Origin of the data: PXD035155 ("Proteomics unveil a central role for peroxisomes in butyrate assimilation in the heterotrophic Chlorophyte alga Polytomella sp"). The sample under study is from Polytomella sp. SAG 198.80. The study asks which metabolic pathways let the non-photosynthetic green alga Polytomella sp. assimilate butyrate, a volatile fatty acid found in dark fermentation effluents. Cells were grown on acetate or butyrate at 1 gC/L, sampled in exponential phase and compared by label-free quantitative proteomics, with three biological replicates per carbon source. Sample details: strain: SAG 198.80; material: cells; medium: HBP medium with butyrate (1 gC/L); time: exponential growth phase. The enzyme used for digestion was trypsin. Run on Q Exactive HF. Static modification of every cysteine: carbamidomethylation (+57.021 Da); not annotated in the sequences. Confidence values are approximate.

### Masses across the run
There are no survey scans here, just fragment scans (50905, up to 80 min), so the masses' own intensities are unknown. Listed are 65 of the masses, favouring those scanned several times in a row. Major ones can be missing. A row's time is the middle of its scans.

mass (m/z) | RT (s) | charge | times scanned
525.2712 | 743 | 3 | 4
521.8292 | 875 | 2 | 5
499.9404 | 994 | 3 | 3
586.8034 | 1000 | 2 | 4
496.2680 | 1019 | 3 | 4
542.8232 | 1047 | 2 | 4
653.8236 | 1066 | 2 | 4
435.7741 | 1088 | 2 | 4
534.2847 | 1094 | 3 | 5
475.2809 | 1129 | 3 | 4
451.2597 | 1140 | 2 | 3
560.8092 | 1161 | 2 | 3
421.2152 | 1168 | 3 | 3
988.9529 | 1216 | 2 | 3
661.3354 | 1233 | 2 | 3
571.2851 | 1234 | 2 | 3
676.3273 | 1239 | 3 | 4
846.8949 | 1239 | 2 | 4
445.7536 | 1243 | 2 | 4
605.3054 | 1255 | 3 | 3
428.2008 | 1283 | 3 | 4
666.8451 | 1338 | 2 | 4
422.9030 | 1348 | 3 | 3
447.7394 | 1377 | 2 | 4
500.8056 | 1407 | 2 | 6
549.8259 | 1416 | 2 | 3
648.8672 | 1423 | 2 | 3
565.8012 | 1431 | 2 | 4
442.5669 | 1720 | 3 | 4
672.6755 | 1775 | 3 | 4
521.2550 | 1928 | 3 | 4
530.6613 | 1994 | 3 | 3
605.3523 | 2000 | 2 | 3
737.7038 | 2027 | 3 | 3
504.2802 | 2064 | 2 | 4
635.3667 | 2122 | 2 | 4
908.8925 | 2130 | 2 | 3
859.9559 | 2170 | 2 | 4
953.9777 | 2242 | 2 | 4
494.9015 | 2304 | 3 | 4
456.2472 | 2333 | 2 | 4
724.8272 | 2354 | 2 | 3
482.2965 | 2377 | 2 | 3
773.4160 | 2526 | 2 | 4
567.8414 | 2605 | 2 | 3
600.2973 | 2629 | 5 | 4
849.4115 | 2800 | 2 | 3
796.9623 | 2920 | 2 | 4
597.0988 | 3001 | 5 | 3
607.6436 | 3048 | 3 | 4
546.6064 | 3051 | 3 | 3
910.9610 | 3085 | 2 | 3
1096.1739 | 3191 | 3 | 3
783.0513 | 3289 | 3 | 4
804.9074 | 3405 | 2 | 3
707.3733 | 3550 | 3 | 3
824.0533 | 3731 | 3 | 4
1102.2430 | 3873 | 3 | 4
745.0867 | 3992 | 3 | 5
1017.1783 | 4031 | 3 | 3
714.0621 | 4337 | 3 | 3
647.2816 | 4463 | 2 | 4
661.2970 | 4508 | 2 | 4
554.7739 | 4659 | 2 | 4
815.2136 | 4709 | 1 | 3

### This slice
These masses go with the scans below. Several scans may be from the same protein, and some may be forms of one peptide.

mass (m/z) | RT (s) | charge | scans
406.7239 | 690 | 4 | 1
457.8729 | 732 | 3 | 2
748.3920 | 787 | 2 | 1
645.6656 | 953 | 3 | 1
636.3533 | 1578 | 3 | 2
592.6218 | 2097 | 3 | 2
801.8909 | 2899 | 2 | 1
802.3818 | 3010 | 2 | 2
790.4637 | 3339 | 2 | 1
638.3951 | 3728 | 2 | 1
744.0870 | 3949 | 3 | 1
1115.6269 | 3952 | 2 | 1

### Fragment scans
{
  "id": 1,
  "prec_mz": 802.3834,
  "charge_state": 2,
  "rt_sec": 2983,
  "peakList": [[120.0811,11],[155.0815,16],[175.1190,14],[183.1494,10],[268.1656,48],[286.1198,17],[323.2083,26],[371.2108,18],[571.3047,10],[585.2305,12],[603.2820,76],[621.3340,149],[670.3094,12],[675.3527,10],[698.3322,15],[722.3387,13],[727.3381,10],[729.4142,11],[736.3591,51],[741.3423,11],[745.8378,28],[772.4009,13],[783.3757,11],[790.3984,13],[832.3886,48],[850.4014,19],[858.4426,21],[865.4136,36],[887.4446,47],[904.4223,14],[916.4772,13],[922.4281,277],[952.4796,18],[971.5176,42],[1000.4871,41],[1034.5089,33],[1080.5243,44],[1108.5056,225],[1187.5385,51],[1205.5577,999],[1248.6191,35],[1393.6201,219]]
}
Call: LPGMPWGEN(+0.98)GLFER (almost certain, 99%)
From: Uncharacterized protein (PPAR00522_LOCUS7247, A0A7S0YDU0, Polytomella parva)
Ion assignments:
1205.5577  y10
922.4281  y8
1108.5056  y9
1393.6201  y12
621.3340  y5
603.2820  y10 2+
1187.5385  y10-H2O
736.3591  y6
268.1656  b3
745.8378  y13 2+
286.1198  int PGM
155.0815  int PG
904.4223  y8-H2O
175.1190  y1
585.2305  int PWGEN(+0.98)
120.0811  immonium F
183.1494  a2

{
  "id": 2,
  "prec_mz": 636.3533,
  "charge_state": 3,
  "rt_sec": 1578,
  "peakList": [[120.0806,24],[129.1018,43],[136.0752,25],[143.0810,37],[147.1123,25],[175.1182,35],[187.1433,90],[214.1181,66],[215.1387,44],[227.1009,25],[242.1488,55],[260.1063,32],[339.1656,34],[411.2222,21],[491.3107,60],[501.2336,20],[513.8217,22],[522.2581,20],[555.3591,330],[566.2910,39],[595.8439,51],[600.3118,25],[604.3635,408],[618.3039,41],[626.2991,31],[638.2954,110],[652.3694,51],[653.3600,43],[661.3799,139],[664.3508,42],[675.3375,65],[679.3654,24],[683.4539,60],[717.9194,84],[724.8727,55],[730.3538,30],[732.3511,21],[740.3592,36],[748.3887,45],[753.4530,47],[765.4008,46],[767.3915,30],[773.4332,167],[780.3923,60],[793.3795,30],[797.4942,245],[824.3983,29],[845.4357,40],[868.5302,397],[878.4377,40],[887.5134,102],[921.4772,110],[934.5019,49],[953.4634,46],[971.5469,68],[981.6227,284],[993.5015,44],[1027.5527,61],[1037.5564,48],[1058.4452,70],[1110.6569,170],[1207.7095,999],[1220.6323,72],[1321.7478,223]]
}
Call: AAAMQLNPELANKPVLAR (almost certain, 99%)
From: SAC domain-containing protein (PPAR00522_LOCUS1288, A0A7S0URE1, Polytomella parva)
Ion assignments:
1207.7095  y11
604.3635  y11 2+
868.5302  y8
555.3591  y5
981.6227  y9
797.4942  y7
1321.7478  y12
1110.6569  y10
773.4332  y14-NH3 2+
661.3799  y12 2+
717.9194  y13 2+
214.1181  b3
491.3107  y9 2+
683.4539  y6
242.1488  int QL
652.3694  y12-H2O 2+
595.8439  y11-NH3 2+
653.3600  int PELANK
143.0810  b2
175.1182  y1
260.1063  int MQ
227.1009  int PE
411.2222  int PELA

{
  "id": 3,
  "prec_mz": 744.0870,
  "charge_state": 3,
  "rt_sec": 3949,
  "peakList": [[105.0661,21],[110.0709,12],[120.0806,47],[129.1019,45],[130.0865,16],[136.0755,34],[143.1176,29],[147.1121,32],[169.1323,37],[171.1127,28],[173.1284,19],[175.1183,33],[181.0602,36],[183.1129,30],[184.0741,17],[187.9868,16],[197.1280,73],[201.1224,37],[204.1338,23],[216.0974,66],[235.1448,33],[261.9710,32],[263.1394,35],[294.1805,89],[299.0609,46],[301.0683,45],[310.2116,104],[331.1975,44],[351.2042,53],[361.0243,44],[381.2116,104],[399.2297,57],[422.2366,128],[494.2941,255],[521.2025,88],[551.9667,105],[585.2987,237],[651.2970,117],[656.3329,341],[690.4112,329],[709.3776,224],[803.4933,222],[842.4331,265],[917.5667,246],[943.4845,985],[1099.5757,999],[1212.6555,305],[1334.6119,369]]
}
Call: SQPSPVLPVLLGVTSVAYGAFK (almost certain, 99%)
From: SAC domain-containing protein (PPAR00522_LOCUS1288, A0A7S0URE1, Polytomella parva)
Ion assignments:
1099.5757  y11
943.4845  y9
656.3329  y6
1212.6555  y12
842.4331  y8
494.2941  int PSPVL
585.2987  y5
709.3776  b7
422.2366  y4
310.2116  int PVL
381.2116  int PSPV
294.1805  y2
197.1280  int PV
216.0974  b2
120.0806  immonium F
129.1019  y1-H2O
201.1224  int VT
169.1323  int PV-CO
136.0755  immonium Y
147.1121  y1
183.1129  y3 2+
143.1176  int LG-CO
171.1127  int LG
173.1284  int VT-CO
130.0865  y1-NH3

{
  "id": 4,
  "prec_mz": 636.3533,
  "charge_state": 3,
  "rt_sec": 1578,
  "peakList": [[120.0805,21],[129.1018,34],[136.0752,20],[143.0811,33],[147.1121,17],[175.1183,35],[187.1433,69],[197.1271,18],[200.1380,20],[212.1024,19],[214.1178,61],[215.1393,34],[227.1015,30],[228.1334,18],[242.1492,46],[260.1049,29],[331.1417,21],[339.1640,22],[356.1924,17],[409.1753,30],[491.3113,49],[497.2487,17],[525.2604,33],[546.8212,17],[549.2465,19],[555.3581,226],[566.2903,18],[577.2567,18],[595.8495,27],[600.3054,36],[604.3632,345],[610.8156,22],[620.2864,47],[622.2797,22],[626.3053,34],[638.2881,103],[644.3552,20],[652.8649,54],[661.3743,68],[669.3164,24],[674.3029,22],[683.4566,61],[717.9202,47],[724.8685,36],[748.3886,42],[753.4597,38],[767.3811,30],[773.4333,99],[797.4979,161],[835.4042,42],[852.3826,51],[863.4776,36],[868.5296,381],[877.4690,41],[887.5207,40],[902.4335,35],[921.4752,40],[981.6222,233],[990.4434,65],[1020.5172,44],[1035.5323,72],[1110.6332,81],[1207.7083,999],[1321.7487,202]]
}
Same precursor as scan 2 and at about the same time. Shared peaks include scan 2's y8, y9, y9 2+, y11, y11 2+, y12, y12 2+ and y13 2+.
Call: AAAMQLNPELANKPVLAR (almost certain, 99%)
From: SAC domain-containing protein (PPAR00522_LOCUS1288, A0A7S0URE1, Polytomella parva)
Ion assignments:
1207.7083  y11
868.5296  y8
604.3632  y11 2+
981.6222  y9
555.3581  y5
1321.7487  y12
797.4979  y7
773.4333  y14-NH3 2+
661.3743  y12 2+
683.4566  y6
214.1178  b3
652.8649  y12-NH3 2+
491.3113  y9 2+
717.9202  y13 2+
242.1492  int QL
175.1183  y1
143.0811  b2
525.2604  int PELAN
227.1015  int PE
260.1049  int MQ
595.8495  y11-NH3 2+
331.1417  int AMQ
200.1380  int LN-CO
212.1024  int NP
228.1334  int LN
197.1271  int PV
546.8212  y10-H2O 2+
356.1924  int QLN

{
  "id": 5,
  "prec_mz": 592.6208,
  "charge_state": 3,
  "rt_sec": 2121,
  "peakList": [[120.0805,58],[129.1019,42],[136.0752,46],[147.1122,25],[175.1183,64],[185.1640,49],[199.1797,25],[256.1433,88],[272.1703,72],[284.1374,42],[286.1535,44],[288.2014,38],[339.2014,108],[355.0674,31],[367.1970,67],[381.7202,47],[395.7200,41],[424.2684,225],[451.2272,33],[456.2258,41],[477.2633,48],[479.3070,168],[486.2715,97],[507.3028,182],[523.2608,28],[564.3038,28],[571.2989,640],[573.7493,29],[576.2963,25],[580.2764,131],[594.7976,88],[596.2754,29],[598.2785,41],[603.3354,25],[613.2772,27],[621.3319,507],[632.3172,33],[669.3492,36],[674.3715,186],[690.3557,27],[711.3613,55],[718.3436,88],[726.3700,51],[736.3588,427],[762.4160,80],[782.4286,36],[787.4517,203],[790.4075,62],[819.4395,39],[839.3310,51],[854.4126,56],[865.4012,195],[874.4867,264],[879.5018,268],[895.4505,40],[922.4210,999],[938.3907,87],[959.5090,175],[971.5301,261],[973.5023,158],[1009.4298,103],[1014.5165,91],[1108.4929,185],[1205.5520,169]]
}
Relative to scan 1, the neutral mass is about 172.09 Da heavier. The peaks in common include that scan's y1, y5, y6, y8, y9 and y10.
Call: RLPGM(+15.99)PWGEN(+0.98)GLFER (highly likely, 95%); else RLP(+15.99)GMPWGEN(+0.98)GLFER (less likely, 5%)
Positional isomers that this scan does not fully resolve.
From: Uncharacterized protein (PPAR00522_LOCUS7247, A0A7S0YDU0, Polytomella parva)
Ion assignments (top candidate):
922.4210  y8
571.2989  b5
621.3319  y5
736.3588  y6
424.2684  b4
865.4012  y7
1108.4929  y9
507.3028  b5-CH4SO
1205.5520  y10
256.1433  int PW-CO
718.3436  y6-H2O
175.1183  y1
120.0805  immonium F
286.1535  b5 2+
284.1374  int PW
456.2258  b8 2+
451.2272  y3

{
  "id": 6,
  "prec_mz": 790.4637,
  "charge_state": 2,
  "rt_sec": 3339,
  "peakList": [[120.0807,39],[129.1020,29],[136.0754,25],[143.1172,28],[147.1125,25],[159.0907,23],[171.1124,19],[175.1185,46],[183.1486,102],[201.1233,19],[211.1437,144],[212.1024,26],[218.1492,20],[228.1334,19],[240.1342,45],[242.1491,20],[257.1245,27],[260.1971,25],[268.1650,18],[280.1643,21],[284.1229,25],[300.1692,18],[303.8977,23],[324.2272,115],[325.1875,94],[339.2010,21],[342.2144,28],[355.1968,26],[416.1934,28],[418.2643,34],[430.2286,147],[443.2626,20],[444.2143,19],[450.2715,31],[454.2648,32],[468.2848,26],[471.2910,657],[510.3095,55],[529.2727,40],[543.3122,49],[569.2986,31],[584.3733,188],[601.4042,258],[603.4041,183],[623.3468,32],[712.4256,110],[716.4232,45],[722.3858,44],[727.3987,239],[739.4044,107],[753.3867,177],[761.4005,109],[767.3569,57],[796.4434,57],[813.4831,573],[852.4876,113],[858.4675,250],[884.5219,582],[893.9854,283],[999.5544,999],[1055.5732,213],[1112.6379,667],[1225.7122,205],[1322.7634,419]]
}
Call: GSIPLLWTQLPNIK (almost certain, 99%)
From: SAC domain-containing protein (PPAR00522_LOCUS1288, A0A7S0URE1, Polytomella parva)
Ion assignments:
999.5544  y8
1112.6379  y9
471.2910  y4
813.4831  y7
1322.7634  y11
1225.7122  y10
584.3733  y5
211.1437  int IP
324.2272  int IPL
712.4256  y6
183.1486  int IP-CO
325.1875  int LPN
796.4434  y7-NH3
240.1342  b3-H2O
529.2727  int LWTQ
454.2648  y4-NH3
450.2715  b5-H2O
129.1020  y1-H2O
416.1934  int WTQ
212.1024  int PN
468.2848  b5
355.1968  b4
147.1125  y1
260.1971  y2
159.0907  immonium W
339.2010  int QLP
242.1491  int QL
201.1233  int SI
228.1334  int NI
300.1692  int LW

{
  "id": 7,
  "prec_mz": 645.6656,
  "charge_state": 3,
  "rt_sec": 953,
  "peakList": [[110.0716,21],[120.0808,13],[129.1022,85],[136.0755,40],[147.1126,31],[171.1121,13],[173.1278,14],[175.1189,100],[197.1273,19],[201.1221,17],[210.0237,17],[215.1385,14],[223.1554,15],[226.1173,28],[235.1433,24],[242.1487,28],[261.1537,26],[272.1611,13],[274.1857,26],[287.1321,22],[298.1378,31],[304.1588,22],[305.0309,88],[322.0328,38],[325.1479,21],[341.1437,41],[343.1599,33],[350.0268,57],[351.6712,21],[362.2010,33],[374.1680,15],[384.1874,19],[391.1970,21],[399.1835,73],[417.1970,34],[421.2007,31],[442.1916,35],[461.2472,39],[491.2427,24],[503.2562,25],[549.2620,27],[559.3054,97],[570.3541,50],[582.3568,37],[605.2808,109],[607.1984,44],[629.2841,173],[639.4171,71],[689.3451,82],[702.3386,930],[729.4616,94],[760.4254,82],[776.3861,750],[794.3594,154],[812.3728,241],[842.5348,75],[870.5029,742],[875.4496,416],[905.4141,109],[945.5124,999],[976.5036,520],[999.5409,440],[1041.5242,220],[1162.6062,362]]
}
Call: VYQQSTSVVLQPNETNK (almost certain, 99%)
From: SAC domain-containing protein (PPAR00522_LOCUS1288, A0A7S0URE1, Polytomella parva)
Ion assignments:
702.3386  y6
812.3728  y7-H2O
794.3594  b7
605.2808  y5
129.1022  y1-H2O
136.0755  immonium Y
343.1599  y6-NH3 2+
362.2010  y3
147.1126  y1
261.1537  y2
491.2427  y4
235.1433  a2
391.1970  b3
351.6712  y6 2+
374.1680  b3-NH3

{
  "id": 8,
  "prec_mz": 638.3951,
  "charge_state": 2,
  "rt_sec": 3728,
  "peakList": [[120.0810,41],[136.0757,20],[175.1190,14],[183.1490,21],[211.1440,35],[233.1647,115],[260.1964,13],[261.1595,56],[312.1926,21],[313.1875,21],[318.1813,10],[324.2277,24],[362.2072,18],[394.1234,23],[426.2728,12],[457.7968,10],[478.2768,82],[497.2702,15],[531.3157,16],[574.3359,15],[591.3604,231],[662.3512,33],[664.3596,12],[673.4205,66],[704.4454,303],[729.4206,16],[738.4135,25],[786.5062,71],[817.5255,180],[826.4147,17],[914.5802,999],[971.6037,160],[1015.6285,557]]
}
Call: FITPLILGFVR (almost certain, 99%)
From: SAC domain-containing protein (PPAR00522_LOCUS1288, A0A7S0URE1, Polytomella parva)
Ion assignments:
914.5802  y8
1015.6285  y9
704.4454  y6
591.3604  y5
817.5255  y7
233.1647  a2
478.2768  y4
261.1595  b2
120.0810  immonium F
211.1440  int PL
324.2277  int PLI
312.1926  int ITP
183.1490  int PL-CO
362.2072  b3
574.3359  y5-NH3
175.1190  y1
318.1813  int LGF
457.7968  y8 2+

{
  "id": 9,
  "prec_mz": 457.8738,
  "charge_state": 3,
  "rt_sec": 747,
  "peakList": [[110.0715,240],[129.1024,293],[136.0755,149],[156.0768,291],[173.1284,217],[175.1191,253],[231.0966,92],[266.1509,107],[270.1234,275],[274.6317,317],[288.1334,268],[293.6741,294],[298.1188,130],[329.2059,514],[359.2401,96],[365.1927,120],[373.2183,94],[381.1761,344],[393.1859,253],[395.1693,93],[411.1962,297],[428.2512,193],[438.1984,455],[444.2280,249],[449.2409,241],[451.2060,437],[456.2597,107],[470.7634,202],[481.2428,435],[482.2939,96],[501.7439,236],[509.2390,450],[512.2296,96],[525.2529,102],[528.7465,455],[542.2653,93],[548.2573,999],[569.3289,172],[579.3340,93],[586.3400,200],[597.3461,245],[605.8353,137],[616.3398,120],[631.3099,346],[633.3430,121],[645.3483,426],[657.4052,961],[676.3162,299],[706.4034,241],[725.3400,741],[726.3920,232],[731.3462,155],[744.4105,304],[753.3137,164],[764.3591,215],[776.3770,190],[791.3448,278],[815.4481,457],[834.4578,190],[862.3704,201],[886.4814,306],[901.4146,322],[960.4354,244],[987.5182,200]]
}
Call: EWPPADGAPASHH (almost certain, 99%)
From: Uncharacterized protein (PPAR00522_LOCUS7247, A0A7S0YDU0, Polytomella parva)
Ion assignments:
548.2573  y5
438.1984  int PPADG
528.7465  y11 2+
509.2390  int PPADGA
451.2060  y4
381.1761  int PPAD
274.6317  y5 2+
676.3162  y7
156.0768  y1
791.3448  y8
288.1334  a2
393.1859  int PASH
110.0715  immonium H
862.3704  y9
753.3137  b7
298.1188  b2-H2O
266.1509  int PPA
395.1693  b3-H2O

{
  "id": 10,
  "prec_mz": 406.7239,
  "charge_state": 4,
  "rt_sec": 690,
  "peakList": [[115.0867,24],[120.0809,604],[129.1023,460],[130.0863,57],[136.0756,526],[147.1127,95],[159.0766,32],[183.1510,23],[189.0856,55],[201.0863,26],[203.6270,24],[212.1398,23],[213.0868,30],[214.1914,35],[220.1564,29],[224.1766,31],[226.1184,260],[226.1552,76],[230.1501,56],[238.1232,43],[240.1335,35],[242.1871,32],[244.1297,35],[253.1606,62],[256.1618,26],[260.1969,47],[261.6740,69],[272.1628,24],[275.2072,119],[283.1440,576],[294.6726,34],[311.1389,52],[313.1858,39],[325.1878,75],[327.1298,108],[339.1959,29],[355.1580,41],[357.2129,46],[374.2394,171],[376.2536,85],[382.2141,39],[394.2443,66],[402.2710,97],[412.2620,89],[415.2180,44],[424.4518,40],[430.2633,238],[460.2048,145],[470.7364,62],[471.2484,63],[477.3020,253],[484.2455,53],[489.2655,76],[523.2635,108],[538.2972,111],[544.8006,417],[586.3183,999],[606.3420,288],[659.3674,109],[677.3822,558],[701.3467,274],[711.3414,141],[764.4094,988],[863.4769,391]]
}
Call: YFPKPQVSAETTKK (almost certain, 99%)
From: Uncharacterized protein (PPAR00522_LOCUS7247, A0A7S0YDU0, Polytomella parva)
Ion assignments:
764.4094  y7
120.0809  immonium F
283.1440  a2
677.3822  y6
136.0756  immonium Y
129.1023  y1-H2O
544.8006  y10 2+
863.4769  y8
606.3420  y5
226.1184  int PQ
477.3020  y4
275.2072  y2
659.3674  y6-H2O
147.1127  y1
376.2536  y3
226.1552  int PK
325.1878  int PQV
130.0863  y1-NH3
230.1501  y4-H2O 2+
311.1389  b2
294.6726  y5-H2O 2+
159.0766  int SA
339.1959  y6 2+
201.0863  int AE

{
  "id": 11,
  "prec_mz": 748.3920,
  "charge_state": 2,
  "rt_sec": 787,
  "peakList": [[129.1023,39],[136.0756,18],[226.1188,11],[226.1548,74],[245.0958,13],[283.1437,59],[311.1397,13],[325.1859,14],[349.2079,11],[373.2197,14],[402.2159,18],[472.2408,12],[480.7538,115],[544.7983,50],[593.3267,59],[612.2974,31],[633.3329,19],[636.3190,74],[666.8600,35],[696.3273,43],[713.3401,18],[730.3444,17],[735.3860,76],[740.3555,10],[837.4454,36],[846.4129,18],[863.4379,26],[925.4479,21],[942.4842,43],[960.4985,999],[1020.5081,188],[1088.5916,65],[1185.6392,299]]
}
Compared with scan 10, the neutral mass is about 128.10 Da lighter. The peaks in common include that scan's b2. Moved by the same mass, divided by the ion's charge: scan 10's y4 to 349.2079 (y3 here), y7 to 636.3190 (y6 here), y8 to 735.3860 (y7 here), y10 2+ to 480.7538 (y9 2+ here).
Call: YFPKPQVSAETTK (almost certain, 99%)
From: Uncharacterized protein (PPAR00522_LOCUS7247, A0A7S0YDU0, Polytomella parva)
Ion assignments:
960.4985  y9
1185.6392  y11
480.7538  y9 2+
735.3860  y7
636.3190  y6
226.1548  int PK
1088.5916  y10
593.3267  y11 2+
283.1437  a2
544.7983  y10 2+
942.4842  y9-H2O
129.1023  y1-H2O
666.8600  y12 2+
612.2974  int PQVSAE
863.4379  y8
633.3329  b5
136.0756  immonium Y
846.4129  y8-NH3
373.2197  int FPK
325.1859  int PQV
311.1397  b2
472.2408  y9-NH3 2+
349.2079  y3
226.1188  int PQ

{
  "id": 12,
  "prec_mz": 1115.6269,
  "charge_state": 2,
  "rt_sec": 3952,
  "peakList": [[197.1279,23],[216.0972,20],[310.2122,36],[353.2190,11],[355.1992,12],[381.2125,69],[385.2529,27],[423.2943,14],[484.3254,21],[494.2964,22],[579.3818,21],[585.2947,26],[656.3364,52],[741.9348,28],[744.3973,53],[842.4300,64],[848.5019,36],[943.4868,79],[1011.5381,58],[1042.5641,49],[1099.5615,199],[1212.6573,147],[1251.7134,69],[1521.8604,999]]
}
The same neutral mass as scan 3, in a different charge state and at about the same time. Shared peaks include scan 3's b2, y5, y6, y8, y9, y11 and y12.
Call: SQPSPVLPVLLGVTSVAYGAFK (highly likely, 90%)
From: SAC domain-containing protein (PPAR00522_LOCUS1288, A0A7S0URE1, Polytomella parva)
Ion assignments:
1521.8604  y15
1099.5615  y11
1212.6573  y12
943.4868  y9
381.2125  int PSPV
842.4300  y8
656.3364  y6
1042.5641  y10
310.2122  int PVL
585.2947  y5
197.1279  int PV
494.2964  int PSPVL
579.3818  int PVLLGV
216.0972  b2
423.2943  int LPVL

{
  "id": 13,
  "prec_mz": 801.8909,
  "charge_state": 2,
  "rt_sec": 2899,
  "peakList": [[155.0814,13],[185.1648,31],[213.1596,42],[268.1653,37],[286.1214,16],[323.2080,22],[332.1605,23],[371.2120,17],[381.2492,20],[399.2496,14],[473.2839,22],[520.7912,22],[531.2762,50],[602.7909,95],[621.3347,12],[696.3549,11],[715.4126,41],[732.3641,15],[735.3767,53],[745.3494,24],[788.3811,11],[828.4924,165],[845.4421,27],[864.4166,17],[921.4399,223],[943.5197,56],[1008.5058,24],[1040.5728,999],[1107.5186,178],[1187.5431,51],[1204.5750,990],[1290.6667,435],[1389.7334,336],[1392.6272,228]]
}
Against scan 1, the neutral mass is about 0.99 Da lighter. The peaks in common include scan 1's b3 and y5. Moved by the same mass, divided by the ion's charge: scan 1's y6 to 735.3767, y8 to 921.4399, y9 to 1107.5186, y10 to 1204.5750, y10 2+ to 602.7909.
Call: LPGMPWGENGLFER (almost certain, 99%)
From: Uncharacterized protein (PPAR00522_LOCUS7247, A0A7S0YDU0, Polytomella parva)
Ion assignments:
1204.5750  y10
1392.6272  y12
921.4399  y8
1107.5186  y9
602.7909  y10 2+
735.3767  y6
1187.5431  y10-NH3
268.1653  b3
745.3494  y13 2+
864.4166  y7
286.1214  int PGM
155.0814  int PG
621.3347  y5

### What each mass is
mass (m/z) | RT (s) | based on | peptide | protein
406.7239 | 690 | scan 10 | YFPKPQVSAETTKK | Uncharacterized protein (A0A7S0YDU0)
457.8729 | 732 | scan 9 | EWPPADGAPASHH | Uncharacterized protein (A0A7S0YDU0)
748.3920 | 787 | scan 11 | YFPKPQVSAETTK | Uncharacterized protein (A0A7S0YDU0)
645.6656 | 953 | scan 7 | VYQQSTSVVLQPNETNK | SAC domain-containing protein (A0A7S0URE1)
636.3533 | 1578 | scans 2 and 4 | AAAMQLNPELANKPVLAR | SAC domain-containing protein (A0A7S0URE1)
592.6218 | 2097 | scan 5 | RLPGM(+15.99)PWGEN(+0.98)GLFER (site uncertain) | Uncharacterized protein (A0A7S0YDU0)
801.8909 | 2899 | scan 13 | LPGMPWGENGLFER | Uncharacterized protein (A0A7S0YDU0)
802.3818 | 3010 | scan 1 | LPGMPWGEN(+0.98)GLFER | Uncharacterized protein (A0A7S0YDU0)
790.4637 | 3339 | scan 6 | GSIPLLWTQLPNIK | SAC domain-containing protein (A0A7S0URE1)
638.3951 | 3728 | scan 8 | FITPLILGFVR | SAC domain-containing protein (A0A7S0URE1)
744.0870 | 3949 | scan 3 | SQPSPVLPVLLGVTSVAYGAFK | SAC domain-containing protein (A0A7S0URE1)
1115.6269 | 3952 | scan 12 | SQPSPVLPVLLGVTSVAYGAFK | SAC domain-containing protein (A0A7S0URE1)

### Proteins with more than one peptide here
- Scans 1, 5, 9, 10, 11 and 13: 5 peptides of Uncharacterized protein (PPAR00522_LOCUS7247, A0A7S0YDU0, Polytomella parva). These scans cover residues 33-46, 92-106 and 113-125 of its 125 residues.
- Scans 2, 3, 4, 6, 7, 8 and 12: 5 peptides of SAC domain-containing protein (PPAR00522_LOCUS1288, A0A7S0URE1, Polytomella parva). These scans cover residues 9-25, 141-158, 181-191, 259-272 and 517-538 of its 666 residues.